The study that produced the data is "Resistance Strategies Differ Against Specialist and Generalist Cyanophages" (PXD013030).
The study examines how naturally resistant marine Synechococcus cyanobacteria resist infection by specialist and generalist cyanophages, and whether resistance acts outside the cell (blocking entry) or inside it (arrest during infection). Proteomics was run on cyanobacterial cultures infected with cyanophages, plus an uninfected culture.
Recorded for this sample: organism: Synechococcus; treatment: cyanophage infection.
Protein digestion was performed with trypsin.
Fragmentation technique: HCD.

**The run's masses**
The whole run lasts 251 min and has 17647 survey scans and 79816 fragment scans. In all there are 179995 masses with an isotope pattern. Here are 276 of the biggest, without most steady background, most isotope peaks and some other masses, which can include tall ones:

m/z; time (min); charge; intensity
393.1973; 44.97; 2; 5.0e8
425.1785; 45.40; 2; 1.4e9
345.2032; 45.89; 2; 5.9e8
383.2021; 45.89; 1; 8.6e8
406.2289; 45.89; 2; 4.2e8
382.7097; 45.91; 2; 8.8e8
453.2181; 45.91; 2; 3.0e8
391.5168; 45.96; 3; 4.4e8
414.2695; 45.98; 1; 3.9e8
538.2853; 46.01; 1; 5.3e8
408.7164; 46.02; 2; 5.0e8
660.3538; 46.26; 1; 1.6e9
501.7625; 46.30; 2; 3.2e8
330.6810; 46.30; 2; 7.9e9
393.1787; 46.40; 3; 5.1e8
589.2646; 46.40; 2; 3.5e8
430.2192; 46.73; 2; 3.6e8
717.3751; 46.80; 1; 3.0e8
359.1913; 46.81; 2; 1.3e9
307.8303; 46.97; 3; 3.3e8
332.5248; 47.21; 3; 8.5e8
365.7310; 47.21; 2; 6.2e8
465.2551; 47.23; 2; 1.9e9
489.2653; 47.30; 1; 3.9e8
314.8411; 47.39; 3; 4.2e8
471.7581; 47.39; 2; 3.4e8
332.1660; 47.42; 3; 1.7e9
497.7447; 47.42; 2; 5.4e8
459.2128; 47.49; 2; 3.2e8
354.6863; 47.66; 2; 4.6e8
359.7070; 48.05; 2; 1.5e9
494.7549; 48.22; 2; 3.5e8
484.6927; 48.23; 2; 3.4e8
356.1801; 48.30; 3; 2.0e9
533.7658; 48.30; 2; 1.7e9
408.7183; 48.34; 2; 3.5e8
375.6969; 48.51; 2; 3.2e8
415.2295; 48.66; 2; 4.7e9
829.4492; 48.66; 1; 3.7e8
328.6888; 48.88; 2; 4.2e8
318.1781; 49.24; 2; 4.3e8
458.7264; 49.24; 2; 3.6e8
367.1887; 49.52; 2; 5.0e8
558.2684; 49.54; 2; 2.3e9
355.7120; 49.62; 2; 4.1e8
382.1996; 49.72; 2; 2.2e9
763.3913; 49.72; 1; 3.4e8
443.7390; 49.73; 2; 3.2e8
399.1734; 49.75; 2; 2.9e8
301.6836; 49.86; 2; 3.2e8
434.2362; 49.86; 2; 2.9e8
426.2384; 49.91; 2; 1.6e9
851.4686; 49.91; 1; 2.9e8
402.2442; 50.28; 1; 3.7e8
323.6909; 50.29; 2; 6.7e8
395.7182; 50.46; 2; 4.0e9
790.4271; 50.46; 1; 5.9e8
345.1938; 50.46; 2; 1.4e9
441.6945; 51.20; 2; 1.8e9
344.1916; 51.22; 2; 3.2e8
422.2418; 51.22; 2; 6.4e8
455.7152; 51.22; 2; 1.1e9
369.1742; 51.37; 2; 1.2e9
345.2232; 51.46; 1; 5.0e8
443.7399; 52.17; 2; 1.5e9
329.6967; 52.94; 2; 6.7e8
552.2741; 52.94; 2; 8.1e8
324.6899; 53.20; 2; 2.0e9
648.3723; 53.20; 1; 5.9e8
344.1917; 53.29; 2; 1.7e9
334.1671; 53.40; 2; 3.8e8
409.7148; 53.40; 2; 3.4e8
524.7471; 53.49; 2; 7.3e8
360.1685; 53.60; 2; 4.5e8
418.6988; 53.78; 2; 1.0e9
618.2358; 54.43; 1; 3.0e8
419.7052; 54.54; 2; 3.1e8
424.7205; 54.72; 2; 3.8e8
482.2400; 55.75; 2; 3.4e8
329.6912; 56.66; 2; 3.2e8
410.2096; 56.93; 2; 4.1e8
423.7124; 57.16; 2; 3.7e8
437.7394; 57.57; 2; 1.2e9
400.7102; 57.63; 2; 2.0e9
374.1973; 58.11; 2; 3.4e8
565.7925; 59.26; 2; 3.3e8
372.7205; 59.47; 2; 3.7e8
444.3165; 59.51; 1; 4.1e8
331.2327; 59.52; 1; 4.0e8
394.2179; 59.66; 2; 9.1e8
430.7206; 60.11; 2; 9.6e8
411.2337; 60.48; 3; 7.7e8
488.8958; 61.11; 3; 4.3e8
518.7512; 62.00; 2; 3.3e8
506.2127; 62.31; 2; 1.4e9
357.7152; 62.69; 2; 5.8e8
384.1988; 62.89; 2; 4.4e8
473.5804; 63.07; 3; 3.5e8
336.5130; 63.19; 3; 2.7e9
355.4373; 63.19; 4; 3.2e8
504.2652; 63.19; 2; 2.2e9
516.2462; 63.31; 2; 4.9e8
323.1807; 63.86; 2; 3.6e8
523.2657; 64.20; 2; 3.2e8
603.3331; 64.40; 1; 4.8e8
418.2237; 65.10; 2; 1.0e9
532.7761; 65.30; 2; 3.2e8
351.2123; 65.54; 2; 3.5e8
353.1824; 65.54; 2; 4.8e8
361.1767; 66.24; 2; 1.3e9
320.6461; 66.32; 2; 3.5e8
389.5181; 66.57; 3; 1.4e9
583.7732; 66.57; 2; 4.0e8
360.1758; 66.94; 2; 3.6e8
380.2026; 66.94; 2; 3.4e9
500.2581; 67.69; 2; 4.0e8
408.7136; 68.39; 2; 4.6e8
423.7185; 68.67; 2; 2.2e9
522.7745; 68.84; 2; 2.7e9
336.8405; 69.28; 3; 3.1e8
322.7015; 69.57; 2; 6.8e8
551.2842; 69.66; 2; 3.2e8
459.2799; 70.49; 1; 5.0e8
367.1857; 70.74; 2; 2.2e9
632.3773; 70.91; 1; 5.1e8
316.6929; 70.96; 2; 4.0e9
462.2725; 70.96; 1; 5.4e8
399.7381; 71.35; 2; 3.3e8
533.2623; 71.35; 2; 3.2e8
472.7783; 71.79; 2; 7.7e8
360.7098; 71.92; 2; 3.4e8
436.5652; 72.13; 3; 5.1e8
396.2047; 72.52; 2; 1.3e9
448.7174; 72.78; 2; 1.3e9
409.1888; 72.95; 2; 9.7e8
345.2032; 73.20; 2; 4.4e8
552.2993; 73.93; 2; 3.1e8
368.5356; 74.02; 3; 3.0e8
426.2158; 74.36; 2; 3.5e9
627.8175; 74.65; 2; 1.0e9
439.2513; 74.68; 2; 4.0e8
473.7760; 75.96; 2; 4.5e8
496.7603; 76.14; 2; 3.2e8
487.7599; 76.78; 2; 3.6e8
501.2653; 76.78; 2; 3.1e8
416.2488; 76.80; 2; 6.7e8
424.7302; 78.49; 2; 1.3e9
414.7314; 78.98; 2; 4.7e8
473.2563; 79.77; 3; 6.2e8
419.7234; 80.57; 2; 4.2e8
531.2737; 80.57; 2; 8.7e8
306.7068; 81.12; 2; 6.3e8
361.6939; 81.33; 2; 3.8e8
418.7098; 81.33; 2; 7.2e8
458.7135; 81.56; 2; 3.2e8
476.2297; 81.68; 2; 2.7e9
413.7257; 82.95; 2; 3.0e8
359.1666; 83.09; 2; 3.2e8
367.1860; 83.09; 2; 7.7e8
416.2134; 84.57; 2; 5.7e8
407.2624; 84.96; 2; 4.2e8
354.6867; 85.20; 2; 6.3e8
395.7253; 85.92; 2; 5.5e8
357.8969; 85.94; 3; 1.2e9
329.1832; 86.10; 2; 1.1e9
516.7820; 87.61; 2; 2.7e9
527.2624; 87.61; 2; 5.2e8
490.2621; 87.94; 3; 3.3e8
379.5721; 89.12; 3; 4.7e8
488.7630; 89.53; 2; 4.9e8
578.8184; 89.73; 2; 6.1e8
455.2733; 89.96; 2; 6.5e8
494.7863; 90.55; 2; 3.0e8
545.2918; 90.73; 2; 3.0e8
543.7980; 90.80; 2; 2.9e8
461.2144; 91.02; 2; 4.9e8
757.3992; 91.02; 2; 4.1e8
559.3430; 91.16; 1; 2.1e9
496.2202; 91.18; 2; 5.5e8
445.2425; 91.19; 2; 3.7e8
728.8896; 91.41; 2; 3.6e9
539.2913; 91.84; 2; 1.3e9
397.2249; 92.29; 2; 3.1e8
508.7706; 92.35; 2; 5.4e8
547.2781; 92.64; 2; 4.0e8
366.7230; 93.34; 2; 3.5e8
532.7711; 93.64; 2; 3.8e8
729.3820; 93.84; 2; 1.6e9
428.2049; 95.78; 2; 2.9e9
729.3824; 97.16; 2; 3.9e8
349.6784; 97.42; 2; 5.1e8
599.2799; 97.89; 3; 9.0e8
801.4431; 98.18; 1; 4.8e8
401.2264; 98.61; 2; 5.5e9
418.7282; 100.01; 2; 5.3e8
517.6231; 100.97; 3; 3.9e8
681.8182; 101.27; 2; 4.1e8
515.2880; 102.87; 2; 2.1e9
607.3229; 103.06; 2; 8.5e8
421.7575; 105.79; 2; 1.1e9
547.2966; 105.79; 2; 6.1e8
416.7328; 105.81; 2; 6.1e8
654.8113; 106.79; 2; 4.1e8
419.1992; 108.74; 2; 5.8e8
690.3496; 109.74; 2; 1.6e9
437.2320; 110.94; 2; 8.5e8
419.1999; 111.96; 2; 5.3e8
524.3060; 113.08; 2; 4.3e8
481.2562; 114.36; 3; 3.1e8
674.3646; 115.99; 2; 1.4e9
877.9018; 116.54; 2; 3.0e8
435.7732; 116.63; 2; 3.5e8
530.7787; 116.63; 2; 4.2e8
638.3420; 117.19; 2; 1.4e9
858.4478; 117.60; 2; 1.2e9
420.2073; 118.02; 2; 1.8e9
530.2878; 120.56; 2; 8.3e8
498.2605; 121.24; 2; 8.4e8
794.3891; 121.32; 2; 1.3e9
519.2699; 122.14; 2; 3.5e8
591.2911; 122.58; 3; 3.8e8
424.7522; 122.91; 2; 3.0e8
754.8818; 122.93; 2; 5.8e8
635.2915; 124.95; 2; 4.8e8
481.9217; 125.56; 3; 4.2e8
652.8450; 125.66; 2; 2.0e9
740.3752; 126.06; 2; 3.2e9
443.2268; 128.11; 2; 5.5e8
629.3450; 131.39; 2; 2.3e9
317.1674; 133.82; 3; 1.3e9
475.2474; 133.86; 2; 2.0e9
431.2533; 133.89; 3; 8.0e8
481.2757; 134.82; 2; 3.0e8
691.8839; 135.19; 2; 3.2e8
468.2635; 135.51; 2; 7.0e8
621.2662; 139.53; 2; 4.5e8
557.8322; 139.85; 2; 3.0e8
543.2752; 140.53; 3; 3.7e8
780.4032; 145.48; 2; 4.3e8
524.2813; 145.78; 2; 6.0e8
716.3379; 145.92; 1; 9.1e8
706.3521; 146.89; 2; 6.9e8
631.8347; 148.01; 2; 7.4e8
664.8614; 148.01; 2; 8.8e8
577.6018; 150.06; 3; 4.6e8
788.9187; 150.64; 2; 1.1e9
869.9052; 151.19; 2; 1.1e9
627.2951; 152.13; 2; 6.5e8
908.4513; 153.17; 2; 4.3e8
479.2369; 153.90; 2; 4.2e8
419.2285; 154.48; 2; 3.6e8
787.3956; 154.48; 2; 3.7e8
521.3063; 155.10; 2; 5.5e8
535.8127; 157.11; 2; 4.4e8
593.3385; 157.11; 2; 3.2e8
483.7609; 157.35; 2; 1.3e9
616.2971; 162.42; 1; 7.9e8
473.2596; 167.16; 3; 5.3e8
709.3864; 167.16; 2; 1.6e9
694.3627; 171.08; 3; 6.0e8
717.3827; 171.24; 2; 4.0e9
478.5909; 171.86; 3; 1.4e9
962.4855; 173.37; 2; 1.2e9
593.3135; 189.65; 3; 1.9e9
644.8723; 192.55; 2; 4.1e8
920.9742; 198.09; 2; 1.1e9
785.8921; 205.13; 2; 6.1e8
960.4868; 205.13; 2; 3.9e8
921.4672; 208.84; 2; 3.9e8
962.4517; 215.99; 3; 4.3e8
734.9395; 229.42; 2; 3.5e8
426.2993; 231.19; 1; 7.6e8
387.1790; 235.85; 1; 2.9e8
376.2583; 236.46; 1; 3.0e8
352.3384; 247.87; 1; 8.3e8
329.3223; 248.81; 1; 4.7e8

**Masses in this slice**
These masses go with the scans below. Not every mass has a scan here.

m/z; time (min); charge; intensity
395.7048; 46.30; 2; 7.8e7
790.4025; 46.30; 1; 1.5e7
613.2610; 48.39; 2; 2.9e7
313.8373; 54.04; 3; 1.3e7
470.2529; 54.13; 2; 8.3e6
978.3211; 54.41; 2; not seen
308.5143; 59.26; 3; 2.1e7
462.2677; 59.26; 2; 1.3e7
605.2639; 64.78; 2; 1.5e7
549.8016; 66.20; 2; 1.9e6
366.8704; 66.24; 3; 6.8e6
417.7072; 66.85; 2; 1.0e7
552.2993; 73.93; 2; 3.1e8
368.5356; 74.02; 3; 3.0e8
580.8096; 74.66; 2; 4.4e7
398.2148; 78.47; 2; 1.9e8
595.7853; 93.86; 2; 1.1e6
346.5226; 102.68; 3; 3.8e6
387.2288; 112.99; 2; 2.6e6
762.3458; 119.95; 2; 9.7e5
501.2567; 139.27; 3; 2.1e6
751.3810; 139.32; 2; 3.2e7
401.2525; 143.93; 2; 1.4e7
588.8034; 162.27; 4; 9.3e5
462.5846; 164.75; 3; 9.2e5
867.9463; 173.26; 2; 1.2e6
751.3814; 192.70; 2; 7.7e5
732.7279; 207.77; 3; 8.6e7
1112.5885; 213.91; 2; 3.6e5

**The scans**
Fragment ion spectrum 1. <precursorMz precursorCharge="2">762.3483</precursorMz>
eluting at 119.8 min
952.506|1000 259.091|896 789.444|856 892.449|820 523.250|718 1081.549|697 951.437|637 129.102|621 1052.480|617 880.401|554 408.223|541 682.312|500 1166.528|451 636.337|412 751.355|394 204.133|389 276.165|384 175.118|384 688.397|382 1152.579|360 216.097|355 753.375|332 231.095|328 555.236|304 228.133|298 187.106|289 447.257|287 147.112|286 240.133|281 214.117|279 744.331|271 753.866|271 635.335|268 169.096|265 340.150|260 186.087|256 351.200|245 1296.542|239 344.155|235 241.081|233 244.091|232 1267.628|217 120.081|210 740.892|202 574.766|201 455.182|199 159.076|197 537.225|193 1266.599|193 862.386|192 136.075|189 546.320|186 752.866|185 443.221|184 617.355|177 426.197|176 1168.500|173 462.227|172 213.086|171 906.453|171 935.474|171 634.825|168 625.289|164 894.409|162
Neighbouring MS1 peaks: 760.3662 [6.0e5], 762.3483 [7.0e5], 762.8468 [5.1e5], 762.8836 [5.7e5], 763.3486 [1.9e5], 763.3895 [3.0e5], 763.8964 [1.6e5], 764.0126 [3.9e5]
First choice: LNEDC[Carbamidomethyl]PIGYADTR
Confidence: 90%
Fragment ions:
175.118,y1
276.165,y2
462.227,y4
625.289,y5
682.312,y6
892.449,y8
1052.480,y9
1296.542,y11
228.133,b2
340.150,b3-NH3
136.075,imm(Y)
Looks chimeric with: VSANAEYTAAVTGAAK (2+, m/z 762.39): y1 147.112, b2 187.106, b5 443.221, y5 447.257, y6 546.320, y7 617.355, y8 688.397, y9 789.444, y10 952.506, y11 1081.549, y12 1152.579

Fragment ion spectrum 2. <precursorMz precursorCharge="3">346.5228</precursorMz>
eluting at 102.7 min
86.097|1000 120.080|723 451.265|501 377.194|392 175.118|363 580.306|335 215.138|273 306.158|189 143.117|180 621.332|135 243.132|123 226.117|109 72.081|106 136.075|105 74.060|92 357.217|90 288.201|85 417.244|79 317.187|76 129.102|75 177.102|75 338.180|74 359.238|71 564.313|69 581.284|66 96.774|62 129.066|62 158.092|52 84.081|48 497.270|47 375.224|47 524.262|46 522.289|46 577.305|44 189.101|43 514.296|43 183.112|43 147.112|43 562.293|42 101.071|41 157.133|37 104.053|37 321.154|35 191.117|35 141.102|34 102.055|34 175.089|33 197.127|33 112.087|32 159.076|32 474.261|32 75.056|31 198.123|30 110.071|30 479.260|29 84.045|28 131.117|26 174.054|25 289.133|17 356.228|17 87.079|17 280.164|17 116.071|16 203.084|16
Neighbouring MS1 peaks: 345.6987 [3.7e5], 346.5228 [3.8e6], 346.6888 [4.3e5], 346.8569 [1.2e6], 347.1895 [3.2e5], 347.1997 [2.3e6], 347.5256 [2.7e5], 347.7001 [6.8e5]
First choice: [Carbamidomethyl]-GKLTGFAMR
Confidence: 45%
Also possible: GK[Carbamidomethyl]LTGFAMR - 25%
The site of the modification is ambiguous.
Fragment ions for the leading candidate:
175.118,y1
306.158,y2
377.194,y3
189.101,y3²⁺
524.262,y4
581.284,y5
356.228,b3
514.296,b5
158.092,y1-NH3
289.133,y2-NH3
226.117,b2-NH3
497.270,b5-NH3
159.076,internal-TG
175.089,internal-AM-CO
197.127,internal-LT-H2O
203.084,internal-AM
215.138,internal-LT
74.060,imm(T)
84.081,imm(K-NH3)
86.097,imm(L/I)
104.053,imm(M)
112.087,imm(R-NH3)
120.080,imm(F)

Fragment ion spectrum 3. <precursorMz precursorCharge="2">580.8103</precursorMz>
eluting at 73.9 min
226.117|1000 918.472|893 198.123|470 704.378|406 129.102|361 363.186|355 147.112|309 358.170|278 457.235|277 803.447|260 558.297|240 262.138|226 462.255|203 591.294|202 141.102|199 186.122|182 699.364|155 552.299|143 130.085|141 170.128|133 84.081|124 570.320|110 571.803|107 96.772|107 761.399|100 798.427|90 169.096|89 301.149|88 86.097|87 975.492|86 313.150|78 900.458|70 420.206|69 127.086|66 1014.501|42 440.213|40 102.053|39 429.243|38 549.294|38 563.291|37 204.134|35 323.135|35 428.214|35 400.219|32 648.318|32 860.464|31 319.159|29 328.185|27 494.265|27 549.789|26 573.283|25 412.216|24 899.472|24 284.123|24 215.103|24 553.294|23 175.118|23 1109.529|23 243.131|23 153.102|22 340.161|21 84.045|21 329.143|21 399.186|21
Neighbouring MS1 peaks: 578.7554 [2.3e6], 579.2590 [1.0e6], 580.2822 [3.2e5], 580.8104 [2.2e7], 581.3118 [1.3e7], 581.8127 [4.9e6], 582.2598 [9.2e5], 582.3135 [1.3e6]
First choice: GK[Carbamidomethyl]DVIEVTDK
Confidence: 40%
Also possible: [Carbamidomethyl]-GKDVIEVTDK - 20%; GKD[Carbamidomethyl]VIEVTDK - 15%
The site of the modification is ambiguous.
Fragment ions for the leading candidate:
147.112,y1
262.138,y2
363.186,y3
462.255,y4
591.294,y5
704.378,y6
803.447,y7
918.472,y8
552.299,y9²⁺
358.170,b3
457.235,b4
570.320,b5
699.364,b6
798.427,b7
899.472,b8
1014.501,b9
129.102,y1-H2O
130.085,y1-NH3
573.283,y5-H2O
900.458,y8-H2O
226.117,b2-NH3
340.161,b3-H2O
440.213,b4-NH3
553.294,b5-NH3
429.243,a4
571.803,parent-H2O²⁺
215.103,internal-DV
243.131,internal-IE
301.149,internal-K[Carbamidomethyl]D
328.185,internal-DVI
400.219,internal-K[Carbamidomethyl]DV
84.045,imm(E-H2O)
84.081,imm(K-NH3)
86.097,imm(L/I)
102.053,imm(E)

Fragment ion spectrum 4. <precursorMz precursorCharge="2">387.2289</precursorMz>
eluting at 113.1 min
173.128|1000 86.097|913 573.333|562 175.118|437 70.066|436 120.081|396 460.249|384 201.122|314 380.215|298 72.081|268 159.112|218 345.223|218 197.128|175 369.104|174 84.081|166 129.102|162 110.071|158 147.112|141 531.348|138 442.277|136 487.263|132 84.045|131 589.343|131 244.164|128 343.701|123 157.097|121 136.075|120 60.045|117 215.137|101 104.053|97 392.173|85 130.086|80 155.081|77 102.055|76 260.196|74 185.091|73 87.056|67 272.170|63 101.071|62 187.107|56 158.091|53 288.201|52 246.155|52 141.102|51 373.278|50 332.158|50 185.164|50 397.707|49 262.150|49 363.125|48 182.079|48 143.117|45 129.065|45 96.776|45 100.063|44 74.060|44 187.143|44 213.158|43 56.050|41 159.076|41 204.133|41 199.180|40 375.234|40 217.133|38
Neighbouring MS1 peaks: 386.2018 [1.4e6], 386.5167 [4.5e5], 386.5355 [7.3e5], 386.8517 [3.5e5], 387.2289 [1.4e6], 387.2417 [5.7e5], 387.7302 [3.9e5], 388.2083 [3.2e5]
First choice: SLIDVAR
Confidence: 95%
Fragment ions:
175.118,y1
246.155,y2
345.223,y3
460.249,y4
573.333,y5
201.122,b2
158.091,y1-NH3
60.045,a1
173.128,a2
72.081,imm(V)
86.097,imm(L/I)

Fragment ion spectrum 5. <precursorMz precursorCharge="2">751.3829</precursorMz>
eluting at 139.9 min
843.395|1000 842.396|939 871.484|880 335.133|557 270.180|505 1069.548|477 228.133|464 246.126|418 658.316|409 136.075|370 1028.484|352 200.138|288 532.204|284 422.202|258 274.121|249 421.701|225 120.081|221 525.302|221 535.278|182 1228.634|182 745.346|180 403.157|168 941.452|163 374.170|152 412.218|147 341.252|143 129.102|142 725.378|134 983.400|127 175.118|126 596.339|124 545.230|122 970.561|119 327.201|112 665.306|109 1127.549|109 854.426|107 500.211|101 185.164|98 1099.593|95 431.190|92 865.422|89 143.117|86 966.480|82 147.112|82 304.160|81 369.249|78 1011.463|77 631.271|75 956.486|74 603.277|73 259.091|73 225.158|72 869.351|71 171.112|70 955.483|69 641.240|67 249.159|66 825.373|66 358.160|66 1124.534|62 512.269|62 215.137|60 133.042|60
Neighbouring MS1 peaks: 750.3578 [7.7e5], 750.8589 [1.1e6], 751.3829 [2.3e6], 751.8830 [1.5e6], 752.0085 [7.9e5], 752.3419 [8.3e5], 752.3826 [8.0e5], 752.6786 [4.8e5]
First choice: C[Carbamidomethyl]LEEVPATIEVNK
Confidence: 90%
Fragment ions:
147.112,y1
871.484,y8
1099.593,y10
1228.634,y11
274.121,b2
532.204,b4
631.271,b5
129.102,y1-H2O
133.042,a1
246.126,a2
603.277,a5
358.160,internal-EEV
512.269,internal-PATIE

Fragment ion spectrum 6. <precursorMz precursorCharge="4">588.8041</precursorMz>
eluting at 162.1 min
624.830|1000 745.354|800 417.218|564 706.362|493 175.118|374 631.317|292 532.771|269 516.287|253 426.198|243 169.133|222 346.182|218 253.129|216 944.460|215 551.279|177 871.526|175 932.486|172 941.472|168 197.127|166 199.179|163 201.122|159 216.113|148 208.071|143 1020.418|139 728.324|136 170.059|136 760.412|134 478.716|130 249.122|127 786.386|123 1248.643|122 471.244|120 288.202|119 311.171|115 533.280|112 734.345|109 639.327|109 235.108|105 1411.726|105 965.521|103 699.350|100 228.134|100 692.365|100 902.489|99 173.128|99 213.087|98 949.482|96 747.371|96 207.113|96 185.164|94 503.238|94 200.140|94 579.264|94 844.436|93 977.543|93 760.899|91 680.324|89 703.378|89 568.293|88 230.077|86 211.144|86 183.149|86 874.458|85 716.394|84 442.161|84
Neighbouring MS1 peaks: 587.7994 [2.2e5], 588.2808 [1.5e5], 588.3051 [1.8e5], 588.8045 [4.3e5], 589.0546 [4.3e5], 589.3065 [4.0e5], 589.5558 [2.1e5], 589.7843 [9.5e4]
First choice: KAGLEHGLEELAYPVNDVAGNR
Confidence: 99%
Fragment ions:
175.118,y1
346.182,y3
417.218,y4
516.287,y5
631.317,y6
745.354,y7
844.436,y8
941.472,y9
471.244,y9²⁺
699.350,y19³⁺
200.140,b2
532.771,b10²⁺
1248.643,b12
624.830,b12²⁺
1411.726,b13
706.362,b13²⁺
728.324,y7-NH3
169.133,internal-PV-CO
197.127,internal-PV
207.113,internal-AY-CO
228.134,internal-VAG
230.077,internal-ND
235.108,internal-AY
311.171,internal-PVN
426.198,internal-PVND

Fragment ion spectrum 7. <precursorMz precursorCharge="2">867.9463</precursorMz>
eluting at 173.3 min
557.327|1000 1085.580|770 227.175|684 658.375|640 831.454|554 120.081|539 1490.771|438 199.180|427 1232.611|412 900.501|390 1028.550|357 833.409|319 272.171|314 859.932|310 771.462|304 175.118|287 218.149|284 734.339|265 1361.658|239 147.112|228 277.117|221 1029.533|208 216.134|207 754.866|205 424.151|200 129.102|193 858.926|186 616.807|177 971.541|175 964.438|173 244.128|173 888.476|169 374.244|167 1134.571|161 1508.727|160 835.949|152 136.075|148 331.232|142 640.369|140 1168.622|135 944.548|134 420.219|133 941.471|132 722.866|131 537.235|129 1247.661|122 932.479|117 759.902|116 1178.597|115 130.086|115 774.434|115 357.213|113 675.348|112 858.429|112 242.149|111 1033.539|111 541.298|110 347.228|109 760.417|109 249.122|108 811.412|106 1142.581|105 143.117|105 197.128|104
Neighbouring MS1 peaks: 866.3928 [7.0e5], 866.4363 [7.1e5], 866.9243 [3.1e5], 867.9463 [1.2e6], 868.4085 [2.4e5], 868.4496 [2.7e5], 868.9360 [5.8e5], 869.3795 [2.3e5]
First choice: ILFEM[Oxidation]GGAEITPEIAK
Confidence: 90%
Fragment ions:
147.112,y1
218.149,y2
331.232,y3
557.327,y5
658.375,y6
771.462,y7
900.501,y8
971.541,y9
1028.550,y10
1085.580,y11
1232.611,y12
616.807,y12²⁺
1361.658,y13
1508.727,y14
754.866,y14²⁺
811.412,y15²⁺
227.175,b2
374.244,b3
964.438,b9
129.102,y1-H2O
130.086,y1-NH3
640.369,y6-H2O
1168.622,y12-CH4SO
722.866,y14-CH4SO²⁺
199.180,a2
835.949,parent-CH4SO²⁺
249.122,internal-FE-CO
277.117,internal-FE
424.151,internal-FEM[Oxidation]
537.235,internal-LFEM[Oxidation]
120.081,imm(F)

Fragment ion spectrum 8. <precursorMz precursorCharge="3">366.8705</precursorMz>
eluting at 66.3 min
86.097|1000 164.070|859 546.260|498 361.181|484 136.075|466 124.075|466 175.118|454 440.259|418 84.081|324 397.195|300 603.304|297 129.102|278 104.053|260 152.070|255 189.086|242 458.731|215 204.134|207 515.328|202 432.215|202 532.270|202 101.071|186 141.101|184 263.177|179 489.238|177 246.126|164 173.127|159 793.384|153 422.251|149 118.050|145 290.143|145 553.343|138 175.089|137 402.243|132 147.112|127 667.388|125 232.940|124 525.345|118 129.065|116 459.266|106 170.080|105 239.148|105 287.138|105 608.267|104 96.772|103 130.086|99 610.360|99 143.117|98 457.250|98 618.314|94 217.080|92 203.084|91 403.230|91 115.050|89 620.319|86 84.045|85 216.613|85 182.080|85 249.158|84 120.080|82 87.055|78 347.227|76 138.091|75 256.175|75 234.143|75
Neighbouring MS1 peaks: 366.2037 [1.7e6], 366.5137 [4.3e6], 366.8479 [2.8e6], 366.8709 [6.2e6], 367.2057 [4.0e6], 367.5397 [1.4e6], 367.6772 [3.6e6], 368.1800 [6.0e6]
First choice: VRPSLGGAADR
Confidence: 99%
Fragment ions:
175.118,y1
290.143,y2
361.181,y3
432.215,y4
216.613,y4²⁺
489.238,y5
546.260,y6
256.175,b2
440.259,b4
553.343,b5
610.360,b6
667.388,b7
239.148,b2-NH3
120.080,b2-NH3²⁺
422.251,b4-H2O
525.345,a5
86.097,imm(L/I)

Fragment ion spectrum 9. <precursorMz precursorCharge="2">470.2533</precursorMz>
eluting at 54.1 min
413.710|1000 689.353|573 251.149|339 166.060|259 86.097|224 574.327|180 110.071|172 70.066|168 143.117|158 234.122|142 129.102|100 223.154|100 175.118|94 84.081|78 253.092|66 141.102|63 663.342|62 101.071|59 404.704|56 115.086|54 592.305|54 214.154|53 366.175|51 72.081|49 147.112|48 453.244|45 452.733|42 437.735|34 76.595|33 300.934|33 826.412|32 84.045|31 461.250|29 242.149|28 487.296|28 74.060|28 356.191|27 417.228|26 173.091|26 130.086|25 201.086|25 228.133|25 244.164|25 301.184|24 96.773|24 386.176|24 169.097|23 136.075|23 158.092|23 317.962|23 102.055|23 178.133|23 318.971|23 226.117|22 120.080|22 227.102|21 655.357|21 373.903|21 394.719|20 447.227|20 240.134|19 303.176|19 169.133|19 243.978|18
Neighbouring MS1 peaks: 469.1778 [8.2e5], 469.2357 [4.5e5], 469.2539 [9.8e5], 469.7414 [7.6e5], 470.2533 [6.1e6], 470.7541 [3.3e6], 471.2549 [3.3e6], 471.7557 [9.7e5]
First choice: IHDSALQR
Confidence: 99%
Fragment ions:
175.118,y1
303.176,y2
487.296,y4
574.327,y5
689.353,y6
826.412,y7
413.710,y7²⁺
251.149,b2
366.175,b3
158.092,y1-NH3
404.704,y7-H2O²⁺
223.154,a2
461.250,parent-H2O²⁺
214.154,internal-LQ-CO
242.149,internal-LQ
253.092,internal-HD
84.045,imm(Q-NH3)
86.097,imm(L/I)
101.071,imm(Q)
110.071,imm(H)

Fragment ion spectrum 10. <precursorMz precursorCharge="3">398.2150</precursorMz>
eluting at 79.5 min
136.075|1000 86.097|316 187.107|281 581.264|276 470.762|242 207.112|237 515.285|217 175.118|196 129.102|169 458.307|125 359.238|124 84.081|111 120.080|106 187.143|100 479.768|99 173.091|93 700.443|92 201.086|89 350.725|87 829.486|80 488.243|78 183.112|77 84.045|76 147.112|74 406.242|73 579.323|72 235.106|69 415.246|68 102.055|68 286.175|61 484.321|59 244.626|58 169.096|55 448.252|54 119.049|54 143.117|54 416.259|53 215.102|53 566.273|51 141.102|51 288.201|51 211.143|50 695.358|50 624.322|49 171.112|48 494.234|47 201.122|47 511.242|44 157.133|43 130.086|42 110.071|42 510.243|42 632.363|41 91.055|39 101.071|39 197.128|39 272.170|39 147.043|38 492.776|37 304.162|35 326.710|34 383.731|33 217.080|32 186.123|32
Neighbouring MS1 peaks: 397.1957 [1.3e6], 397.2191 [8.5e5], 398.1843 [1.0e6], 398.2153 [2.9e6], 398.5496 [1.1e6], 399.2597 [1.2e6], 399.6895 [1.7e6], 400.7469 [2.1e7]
First choice: YAEEGK[Carbamidomethyl]VALR
Confidence: 75%
Fragment ions:
175.118,y1
288.201,y2
359.238,y3
458.307,y4
700.443,y6
350.725,y6²⁺
829.486,y7
415.246,y7²⁺
479.768,y8²⁺
515.285,y9²⁺
235.106,b2
406.242,y7-H2O²⁺
470.762,y8-H2O²⁺
207.112,a2
143.117,internal-VA-CO
171.112,internal-VA
173.091,internal-AE-CO
201.086,internal-AE
84.045,imm(E-H2O)
86.097,imm(L/I)
102.055,imm(E)
136.075,imm(Y)

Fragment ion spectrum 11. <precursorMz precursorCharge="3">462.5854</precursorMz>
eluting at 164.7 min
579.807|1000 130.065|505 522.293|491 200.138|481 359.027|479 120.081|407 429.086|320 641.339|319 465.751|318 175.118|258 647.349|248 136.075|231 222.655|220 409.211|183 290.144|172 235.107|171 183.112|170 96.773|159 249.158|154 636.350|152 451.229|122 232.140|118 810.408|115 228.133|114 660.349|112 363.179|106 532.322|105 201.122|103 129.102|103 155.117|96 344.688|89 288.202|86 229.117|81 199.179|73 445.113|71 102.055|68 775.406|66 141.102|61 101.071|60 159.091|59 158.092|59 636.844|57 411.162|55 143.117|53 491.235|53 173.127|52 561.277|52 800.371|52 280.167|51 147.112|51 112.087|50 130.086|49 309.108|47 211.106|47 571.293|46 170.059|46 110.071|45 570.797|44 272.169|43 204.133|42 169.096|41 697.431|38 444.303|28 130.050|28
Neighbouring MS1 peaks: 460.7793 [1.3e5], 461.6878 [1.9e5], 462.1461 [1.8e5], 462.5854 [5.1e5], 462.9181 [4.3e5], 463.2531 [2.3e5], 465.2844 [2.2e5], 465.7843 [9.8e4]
First choice: NLDLLEEDLRR
Confidence: 99%
Fragment ions:
175.118,y1
444.303,y3
222.655,y3²⁺
280.167,y4²⁺
344.688,y5²⁺
409.211,y6²⁺
465.751,y7²⁺
522.293,y8²⁺
579.807,y9²⁺
636.350,y10²⁺
228.133,b2
158.092,y1-NH3
570.797,y9-H2O²⁺
571.293,y9-NH3²⁺
211.106,b2-NH3
200.138,a2
102.055,imm(E)
112.087,imm(R-NH3)

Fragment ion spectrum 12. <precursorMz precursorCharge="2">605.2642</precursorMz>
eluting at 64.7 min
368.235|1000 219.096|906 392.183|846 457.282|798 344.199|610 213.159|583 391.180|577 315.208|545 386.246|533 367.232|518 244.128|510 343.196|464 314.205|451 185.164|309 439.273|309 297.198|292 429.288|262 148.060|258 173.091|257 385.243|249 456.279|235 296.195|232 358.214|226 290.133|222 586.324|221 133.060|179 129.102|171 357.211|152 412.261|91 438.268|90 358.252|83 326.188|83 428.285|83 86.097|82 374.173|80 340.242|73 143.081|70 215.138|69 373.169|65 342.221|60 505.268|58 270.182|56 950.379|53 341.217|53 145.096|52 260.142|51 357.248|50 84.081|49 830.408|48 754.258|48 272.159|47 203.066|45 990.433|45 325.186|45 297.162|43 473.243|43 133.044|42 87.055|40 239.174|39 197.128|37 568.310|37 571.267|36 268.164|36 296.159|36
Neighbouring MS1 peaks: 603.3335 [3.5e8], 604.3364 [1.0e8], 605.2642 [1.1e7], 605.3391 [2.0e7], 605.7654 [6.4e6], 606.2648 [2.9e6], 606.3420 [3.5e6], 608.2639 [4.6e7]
First choice: KMPVTTGDC[Carbamidomethyl]SN
Confidence: 70%
Fragment ions:
133.060,y1
754.258,y7
950.379,y9
260.142,b2
830.408,b8
990.433,b9
203.066,y2-NH3
84.081,imm(K-NH3)
87.055,imm(N)
133.044,imm(C(cam))

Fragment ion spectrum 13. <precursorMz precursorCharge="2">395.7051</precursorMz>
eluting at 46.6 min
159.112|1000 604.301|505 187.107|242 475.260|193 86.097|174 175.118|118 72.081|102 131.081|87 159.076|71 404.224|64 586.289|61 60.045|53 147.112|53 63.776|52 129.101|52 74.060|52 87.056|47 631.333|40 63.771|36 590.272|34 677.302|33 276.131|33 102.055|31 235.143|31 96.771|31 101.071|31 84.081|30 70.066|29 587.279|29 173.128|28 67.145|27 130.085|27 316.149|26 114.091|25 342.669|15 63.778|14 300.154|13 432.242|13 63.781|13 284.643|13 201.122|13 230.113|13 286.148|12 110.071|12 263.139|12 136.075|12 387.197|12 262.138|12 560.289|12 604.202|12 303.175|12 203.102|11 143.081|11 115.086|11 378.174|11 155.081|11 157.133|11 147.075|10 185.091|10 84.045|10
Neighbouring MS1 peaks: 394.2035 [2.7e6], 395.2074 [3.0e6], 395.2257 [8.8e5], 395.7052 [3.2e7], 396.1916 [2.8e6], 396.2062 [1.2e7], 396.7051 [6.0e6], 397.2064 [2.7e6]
First choice: SVEATQR
Confidence: 99%
Fragment ions:
175.118,y1
303.175,y2
404.224,y3
475.260,y4
604.301,y5
187.107,b2
316.149,b3
286.148,y2-NH3
586.289,y5-H2O
587.279,y5-NH3
60.045,a1
159.112,a2
230.113,internal-TQ
300.154,internal-VEA
72.081,imm(V)
74.060,imm(T)
84.045,imm(E-H2O)
101.071,imm(Q)
102.055,imm(E)

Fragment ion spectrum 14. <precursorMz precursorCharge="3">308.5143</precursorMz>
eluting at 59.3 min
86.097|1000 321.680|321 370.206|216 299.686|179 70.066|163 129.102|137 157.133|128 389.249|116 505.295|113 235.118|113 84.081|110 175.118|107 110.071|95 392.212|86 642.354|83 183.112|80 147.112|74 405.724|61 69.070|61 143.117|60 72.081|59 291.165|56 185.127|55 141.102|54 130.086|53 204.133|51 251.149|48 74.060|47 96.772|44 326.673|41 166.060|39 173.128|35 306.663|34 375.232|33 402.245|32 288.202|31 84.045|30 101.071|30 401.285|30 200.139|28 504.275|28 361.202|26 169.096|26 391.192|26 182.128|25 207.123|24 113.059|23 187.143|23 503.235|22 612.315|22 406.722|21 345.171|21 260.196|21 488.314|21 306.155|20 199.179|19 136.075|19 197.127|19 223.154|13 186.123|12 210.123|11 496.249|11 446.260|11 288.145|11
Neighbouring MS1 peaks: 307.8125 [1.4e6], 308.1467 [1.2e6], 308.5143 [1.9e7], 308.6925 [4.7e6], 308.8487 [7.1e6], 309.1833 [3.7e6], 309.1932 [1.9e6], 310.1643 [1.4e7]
First choice: IAPHLTSGK
Confidence: 99%
Fragment ions:
147.112,y1
74.060,y1²⁺
204.133,y2
291.165,y3
392.212,y4
505.295,y5
642.354,y6
321.680,y6²⁺
370.206,y7²⁺
405.724,y8²⁺
185.127,b2
210.123,b4²⁺
129.102,y1-H2O
130.086,y1-NH3
186.123,y2-H2O
361.202,y7-H2O²⁺
157.133,a2
141.102,internal-AP-CO
169.096,internal-AP
207.123,internal-PH-CO
223.154,internal-HL-CO
235.118,internal-PH
251.149,internal-HL
306.155,internal-APH
70.066,imm(P)
84.081,imm(K-NH3)
86.097,imm(L/I)
110.071,imm(H)

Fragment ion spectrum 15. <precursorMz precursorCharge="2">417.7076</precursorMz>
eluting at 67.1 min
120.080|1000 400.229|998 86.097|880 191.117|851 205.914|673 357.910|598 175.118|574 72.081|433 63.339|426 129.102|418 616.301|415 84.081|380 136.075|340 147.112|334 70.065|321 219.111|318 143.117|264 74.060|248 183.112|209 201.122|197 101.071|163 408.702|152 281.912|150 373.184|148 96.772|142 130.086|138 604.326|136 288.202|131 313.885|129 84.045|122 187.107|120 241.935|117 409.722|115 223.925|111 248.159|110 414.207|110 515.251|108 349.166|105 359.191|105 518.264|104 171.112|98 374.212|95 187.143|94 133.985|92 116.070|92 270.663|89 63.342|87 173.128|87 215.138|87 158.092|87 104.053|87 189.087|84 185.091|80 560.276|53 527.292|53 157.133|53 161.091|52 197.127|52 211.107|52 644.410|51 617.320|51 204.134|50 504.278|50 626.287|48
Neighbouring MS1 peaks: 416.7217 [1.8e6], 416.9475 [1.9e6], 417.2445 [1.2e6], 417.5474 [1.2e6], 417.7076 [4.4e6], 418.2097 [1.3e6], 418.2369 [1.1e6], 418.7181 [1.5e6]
First choice: AFTDPQR
Confidence: 98%
Fragment ions:
175.118,y1
400.229,y3
515.251,y4
616.301,y5
219.111,b2
158.092,y1-NH3
373.184,y6-H2O²⁺
191.117,a2
408.702,parent-H2O²⁺
70.065,imm(P)
74.060,imm(T)
84.045,imm(Q-NH3)
101.071,imm(Q)
120.080,imm(F)

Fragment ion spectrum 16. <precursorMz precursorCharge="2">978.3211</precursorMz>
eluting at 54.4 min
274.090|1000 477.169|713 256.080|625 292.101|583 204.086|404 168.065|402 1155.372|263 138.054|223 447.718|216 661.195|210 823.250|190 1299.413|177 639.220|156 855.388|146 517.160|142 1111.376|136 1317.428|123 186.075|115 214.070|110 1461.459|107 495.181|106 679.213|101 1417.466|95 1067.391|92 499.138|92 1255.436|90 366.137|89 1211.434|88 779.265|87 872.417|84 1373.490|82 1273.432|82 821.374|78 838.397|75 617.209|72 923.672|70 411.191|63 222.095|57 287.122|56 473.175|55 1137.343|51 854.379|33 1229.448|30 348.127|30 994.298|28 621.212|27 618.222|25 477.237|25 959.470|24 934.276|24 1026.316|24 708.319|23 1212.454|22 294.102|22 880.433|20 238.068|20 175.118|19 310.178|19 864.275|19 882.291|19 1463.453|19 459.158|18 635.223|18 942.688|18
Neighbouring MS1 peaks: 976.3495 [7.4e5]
First choice: unidentified

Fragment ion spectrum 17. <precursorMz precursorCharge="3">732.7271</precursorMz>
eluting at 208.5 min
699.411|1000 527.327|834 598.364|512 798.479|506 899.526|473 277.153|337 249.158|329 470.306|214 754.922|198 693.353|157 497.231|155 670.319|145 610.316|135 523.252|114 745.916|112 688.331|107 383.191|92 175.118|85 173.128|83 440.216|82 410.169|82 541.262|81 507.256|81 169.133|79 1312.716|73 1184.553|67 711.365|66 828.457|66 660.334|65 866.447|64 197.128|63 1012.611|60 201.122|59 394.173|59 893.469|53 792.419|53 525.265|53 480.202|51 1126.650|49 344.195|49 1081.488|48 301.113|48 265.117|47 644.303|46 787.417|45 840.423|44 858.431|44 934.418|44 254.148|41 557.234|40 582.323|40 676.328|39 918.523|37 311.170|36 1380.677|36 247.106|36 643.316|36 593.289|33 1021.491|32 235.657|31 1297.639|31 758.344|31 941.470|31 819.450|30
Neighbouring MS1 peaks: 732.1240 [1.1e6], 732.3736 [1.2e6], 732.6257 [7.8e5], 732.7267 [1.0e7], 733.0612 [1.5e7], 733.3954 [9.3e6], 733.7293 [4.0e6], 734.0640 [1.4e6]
First choice: LYYTFPVGENLTVTAGPVVR
Confidence: 99%
Fragment ions:
175.118,y1
470.306,y4
235.657,y4²⁺
527.327,y5
598.364,y6
699.411,y7
798.479,y8
899.526,y9
1012.611,y10
1126.650,y11
1312.716,y13
754.922,y15²⁺
828.457,y16²⁺
277.153,b2
440.216,b3
541.262,b4
688.331,b5
941.470,b8
1184.553,b10
1297.639,b11
745.916,y15-H2O²⁺
819.450,y16-H2O²⁺
523.252,b4-H2O
670.319,b5-H2O
866.447,b7-H2O
1380.677,b12-H2O
249.158,a2
660.334,a5
169.133,internal-PV-CO
173.128,internal-TV-CO
197.128,internal-PV
201.122,internal-TV
247.106,internal-YT-H2O
254.148,internal-PVG
265.117,internal-YT
301.113,internal-GEN
344.195,internal-FPV
383.191,internal-PVGE
497.231,internal-PVGEN
610.316,internal-PVGENL

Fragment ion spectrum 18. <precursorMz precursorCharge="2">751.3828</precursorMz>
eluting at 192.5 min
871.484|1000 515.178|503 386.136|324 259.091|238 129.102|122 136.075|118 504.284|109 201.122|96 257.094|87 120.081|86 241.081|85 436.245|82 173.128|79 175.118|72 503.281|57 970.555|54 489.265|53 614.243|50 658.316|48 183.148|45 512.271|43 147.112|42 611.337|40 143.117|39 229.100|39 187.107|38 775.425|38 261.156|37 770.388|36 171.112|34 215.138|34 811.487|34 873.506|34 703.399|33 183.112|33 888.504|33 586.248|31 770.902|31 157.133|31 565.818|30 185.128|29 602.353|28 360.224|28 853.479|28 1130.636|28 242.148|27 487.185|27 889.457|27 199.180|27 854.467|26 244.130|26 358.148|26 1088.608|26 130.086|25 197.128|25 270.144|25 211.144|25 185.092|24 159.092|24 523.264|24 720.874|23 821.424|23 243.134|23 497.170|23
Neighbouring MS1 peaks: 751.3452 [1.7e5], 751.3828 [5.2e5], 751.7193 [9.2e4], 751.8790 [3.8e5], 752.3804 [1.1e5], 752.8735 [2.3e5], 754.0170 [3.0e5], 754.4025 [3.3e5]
First choice: C[Carbamidomethyl]LEEVPATIEVNK
Confidence: 99%
Fragment ions:
147.112,y1
261.156,y2
360.224,y3
489.265,y4
602.353,y5
703.399,y6
871.484,y8
436.245,y8²⁺
970.555,y9
129.102,y1-H2O
130.086,y1-NH3
244.130,y2-NH3
853.479,y8-H2O
854.467,y8-NH3
270.144,internal-PAT
512.271,internal-PATIE
611.337,internal-PATIEV

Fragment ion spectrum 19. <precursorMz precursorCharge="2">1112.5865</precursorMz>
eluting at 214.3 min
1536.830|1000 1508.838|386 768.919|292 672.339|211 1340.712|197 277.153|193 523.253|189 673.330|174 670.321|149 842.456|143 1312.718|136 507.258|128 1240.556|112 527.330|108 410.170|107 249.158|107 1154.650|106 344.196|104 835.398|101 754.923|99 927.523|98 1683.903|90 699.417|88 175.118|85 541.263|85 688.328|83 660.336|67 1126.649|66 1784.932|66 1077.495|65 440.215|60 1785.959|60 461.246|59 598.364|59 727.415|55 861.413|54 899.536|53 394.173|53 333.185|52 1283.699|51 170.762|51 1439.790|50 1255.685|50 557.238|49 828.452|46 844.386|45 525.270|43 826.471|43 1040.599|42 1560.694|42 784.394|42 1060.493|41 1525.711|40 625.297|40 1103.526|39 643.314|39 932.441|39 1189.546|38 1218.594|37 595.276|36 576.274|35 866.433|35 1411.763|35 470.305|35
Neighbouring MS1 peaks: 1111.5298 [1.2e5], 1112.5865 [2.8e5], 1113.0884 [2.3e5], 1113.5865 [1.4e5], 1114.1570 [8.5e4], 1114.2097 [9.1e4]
Compared with scan 17, the neutral mass is about 28.00 Da heavier. Shared peaks include that scan's b2, b3, b4, b5, y1, y4, y5 and y6. Shifted by that mass: scan 17's y7 to 727.415, y8 to 826.471, y9 to 927.523, y10 to 1040.599, y11 to 1154.650.
First choice: LYYTFPVGENLTVT[Formyl]AGPVVR
Confidence: 85%
Fragment ions:
175.118,y1
470.305,y4
527.330,y5
598.364,y6
727.415,y7
826.471,y8
927.523,y9
1040.599,y10
1154.650,y11
1283.699,y12
1340.712,y13
1439.790,y14
1536.830,y15
768.919,y15²⁺
1683.903,y16
842.456,y16²⁺
1784.932,y17
277.153,b2
440.215,b3
541.263,b4
688.328,b5
523.253,b4-H2O
670.321,b5-H2O
866.433,b7-H2O
249.158,a2
660.336,a5
344.196,internal-FPV

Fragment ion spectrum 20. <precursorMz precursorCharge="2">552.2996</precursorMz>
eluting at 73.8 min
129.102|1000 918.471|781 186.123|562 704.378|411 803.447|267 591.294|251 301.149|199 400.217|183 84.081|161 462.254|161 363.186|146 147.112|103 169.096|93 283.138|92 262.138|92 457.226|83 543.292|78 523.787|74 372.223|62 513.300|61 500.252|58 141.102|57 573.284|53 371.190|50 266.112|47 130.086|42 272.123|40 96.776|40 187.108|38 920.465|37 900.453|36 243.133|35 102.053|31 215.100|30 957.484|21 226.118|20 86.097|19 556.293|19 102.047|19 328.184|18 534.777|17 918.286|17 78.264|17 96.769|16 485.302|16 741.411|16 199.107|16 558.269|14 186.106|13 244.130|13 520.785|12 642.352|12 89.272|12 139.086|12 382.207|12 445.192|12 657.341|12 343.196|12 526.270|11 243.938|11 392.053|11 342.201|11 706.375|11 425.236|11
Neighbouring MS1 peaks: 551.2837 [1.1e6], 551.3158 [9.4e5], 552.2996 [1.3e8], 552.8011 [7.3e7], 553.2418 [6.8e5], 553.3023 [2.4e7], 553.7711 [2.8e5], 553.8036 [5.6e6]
First choice: GKDVIEVTDK
Confidence: 99%
Fragment ions:
147.112,y1
262.138,y2
363.186,y3
462.254,y4
591.294,y5
704.378,y6
803.447,y7
918.471,y8
523.787,y9²⁺
186.123,b2
301.149,b3
400.217,b4
513.300,b5
741.411,b7
957.484,b9
129.102,y1-H2O
130.086,y1-NH3
244.130,y2-H2O
573.284,y5-H2O
169.096,b2-NH3
283.138,b3-H2O
382.207,b4-H2O
372.223,a4
485.302,a5
543.292,parent-H2O²⁺
187.108,internal-DV-CO
215.100,internal-DV
243.133,internal-IE
328.184,internal-DVI
342.201,internal-VIE
343.196,internal-KDV
445.192,internal-EVTD
457.226,internal-DVIE
84.081,imm(K-NH3)
86.097,imm(L/I)
102.053,imm(E)

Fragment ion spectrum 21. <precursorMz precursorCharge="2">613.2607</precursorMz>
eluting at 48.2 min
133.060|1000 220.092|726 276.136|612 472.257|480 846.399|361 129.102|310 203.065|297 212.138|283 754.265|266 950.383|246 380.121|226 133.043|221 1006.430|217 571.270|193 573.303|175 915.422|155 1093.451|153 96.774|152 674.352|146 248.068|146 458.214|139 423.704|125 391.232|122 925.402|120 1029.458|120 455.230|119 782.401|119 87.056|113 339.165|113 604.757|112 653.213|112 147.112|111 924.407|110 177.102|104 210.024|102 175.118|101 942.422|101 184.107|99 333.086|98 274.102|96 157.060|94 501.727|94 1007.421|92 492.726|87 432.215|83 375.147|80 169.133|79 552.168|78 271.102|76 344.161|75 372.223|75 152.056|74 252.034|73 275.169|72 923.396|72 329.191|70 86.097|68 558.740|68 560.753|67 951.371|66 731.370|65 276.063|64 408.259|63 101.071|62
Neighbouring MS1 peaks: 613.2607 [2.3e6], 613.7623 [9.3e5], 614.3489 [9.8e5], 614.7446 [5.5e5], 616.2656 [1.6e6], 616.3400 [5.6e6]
First choice: KM[Oxidation]PVTTGDC[Carbamidomethyl]SN
Confidence: 99%
Fragment ions:
133.060,y1
220.092,y2
380.121,y3
552.168,y5
653.213,y6
754.265,y7
950.383,y9
276.136,b2
472.257,b4
573.303,b5
674.352,b6
731.370,b7
846.399,b8
423.704,b8²⁺
1006.430,b9
1093.451,b10
203.065,y2-NH3
212.138,b2-CH4SO
408.259,b4-CH4SO
455.230,b4-NH3
782.401,b8-CH4SO
1029.458,b10-CH4SO
248.068,internal-C[Carbamidomethyl]S
274.102,internal-TGD
276.063,internal-DC[Carbamidomethyl]
333.086,internal-GDC[Carbamidomethyl]
344.161,internal-M[Oxidation]PV
375.147,internal-TTGD
571.270,internal-PVTTGD
87.056,imm(N)
133.043,imm(C(cam))

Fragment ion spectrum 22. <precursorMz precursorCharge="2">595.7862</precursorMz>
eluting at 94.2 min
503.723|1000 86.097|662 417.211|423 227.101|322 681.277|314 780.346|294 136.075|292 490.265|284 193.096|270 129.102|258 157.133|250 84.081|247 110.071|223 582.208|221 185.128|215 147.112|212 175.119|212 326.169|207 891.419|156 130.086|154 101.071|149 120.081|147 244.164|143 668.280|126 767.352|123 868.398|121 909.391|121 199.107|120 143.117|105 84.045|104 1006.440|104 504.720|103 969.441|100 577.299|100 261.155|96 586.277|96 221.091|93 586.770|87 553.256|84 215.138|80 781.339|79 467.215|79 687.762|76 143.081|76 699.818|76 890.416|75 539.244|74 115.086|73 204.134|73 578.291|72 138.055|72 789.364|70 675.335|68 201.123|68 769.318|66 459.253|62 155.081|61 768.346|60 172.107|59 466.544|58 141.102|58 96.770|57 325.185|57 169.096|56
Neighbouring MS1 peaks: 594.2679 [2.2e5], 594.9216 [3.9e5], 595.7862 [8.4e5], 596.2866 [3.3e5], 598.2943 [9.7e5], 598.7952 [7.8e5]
First choice: LAPEVVSC[Carbamidomethyl]C[Carbamidomethyl]R
Confidence: 99%
Fragment ions:
175.119,y1
582.208,y4
681.277,y5
780.346,y6
909.391,y7
1006.440,y8
503.723,y8²⁺
539.244,y9²⁺
185.128,b2
157.133,a2
326.169,internal-PEV
84.045,imm(E-H2O)
86.097,imm(L/I)

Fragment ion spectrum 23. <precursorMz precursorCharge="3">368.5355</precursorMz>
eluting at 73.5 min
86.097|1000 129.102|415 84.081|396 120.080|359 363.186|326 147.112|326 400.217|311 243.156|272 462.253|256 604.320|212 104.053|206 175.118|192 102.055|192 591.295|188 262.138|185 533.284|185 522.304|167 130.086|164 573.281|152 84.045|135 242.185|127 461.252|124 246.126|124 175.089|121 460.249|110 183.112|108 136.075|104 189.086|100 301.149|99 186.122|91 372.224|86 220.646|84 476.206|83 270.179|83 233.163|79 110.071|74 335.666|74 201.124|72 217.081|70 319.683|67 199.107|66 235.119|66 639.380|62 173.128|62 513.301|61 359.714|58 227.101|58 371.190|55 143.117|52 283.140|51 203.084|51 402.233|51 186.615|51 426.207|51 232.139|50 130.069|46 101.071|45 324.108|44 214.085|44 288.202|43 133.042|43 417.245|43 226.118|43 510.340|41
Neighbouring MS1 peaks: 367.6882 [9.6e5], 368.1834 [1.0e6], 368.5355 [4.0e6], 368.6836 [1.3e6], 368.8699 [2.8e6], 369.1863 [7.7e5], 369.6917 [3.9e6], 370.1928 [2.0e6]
The same neutral mass as scan 20, at another charge and at about the same time. Recurring here: that scan's b3, b4, b5, y1, y2, y3, y4 and y5.
First choice: GKDVIEVTDK
Confidence: 99%
Fragment ions:
147.112,y1
262.138,y2
363.186,y3
462.253,y4
591.295,y5
186.122,b2
301.149,b3
400.217,b4
513.301,b5
129.102,y1-H2O
130.086,y1-NH3
573.281,y5-H2O
283.140,b3-H2O
372.224,a4
84.045,imm(E-H2O)
84.081,imm(K-NH3)
86.097,imm(L/I)
102.055,imm(E)

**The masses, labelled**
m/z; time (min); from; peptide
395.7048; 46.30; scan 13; SVEATQR
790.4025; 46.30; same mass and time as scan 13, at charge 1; SVEATQR
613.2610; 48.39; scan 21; KM[Oxidation]PVTTGDC[Carbamidomethyl]SN
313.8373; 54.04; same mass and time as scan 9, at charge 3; IHDSALQR
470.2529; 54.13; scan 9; IHDSALQR
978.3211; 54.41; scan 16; unknown
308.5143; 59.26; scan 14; IAPHLTSGK
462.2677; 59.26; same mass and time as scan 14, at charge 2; IAPHLTSGK
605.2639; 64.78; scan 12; KMPVTTGDC[Carbamidomethyl]SN (uncertain)
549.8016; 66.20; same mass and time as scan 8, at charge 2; VRPSLGGAADR
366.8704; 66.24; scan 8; VRPSLGGAADR
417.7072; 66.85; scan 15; AFTDPQR
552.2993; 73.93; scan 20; GKDVIEVTDK
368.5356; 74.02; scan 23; GKDVIEVTDK
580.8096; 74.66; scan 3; GK[Carbamidomethyl]DVIEVTDK (only a guess)
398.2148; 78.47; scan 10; YAEEGK[Carbamidomethyl]VALR (uncertain)
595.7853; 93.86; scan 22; LAPEVVSC[Carbamidomethyl]C[Carbamidomethyl]R
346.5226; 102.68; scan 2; [Carbamidomethyl]-GKLTGFAMR (only a guess)
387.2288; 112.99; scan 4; SLIDVAR
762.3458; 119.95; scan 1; LNEDC[Carbamidomethyl]PIGYADTR
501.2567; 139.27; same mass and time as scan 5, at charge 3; C[Carbamidomethyl]LEEVPATIEVNK
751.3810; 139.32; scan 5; C[Carbamidomethyl]LEEVPATIEVNK
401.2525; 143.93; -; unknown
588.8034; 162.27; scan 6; KAGLEHGLEELAYPVNDVAGNR
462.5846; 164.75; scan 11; NLDLLEEDLRR
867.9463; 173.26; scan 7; ILFEM[Oxidation]GGAEITPEIAK
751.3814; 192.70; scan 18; C[Carbamidomethyl]LEEVPATIEVNK
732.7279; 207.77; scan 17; LYYTFPVGENLTVTAGPVVR
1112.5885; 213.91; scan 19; LYYTFPVGENLTVT[Formyl]AGPVVR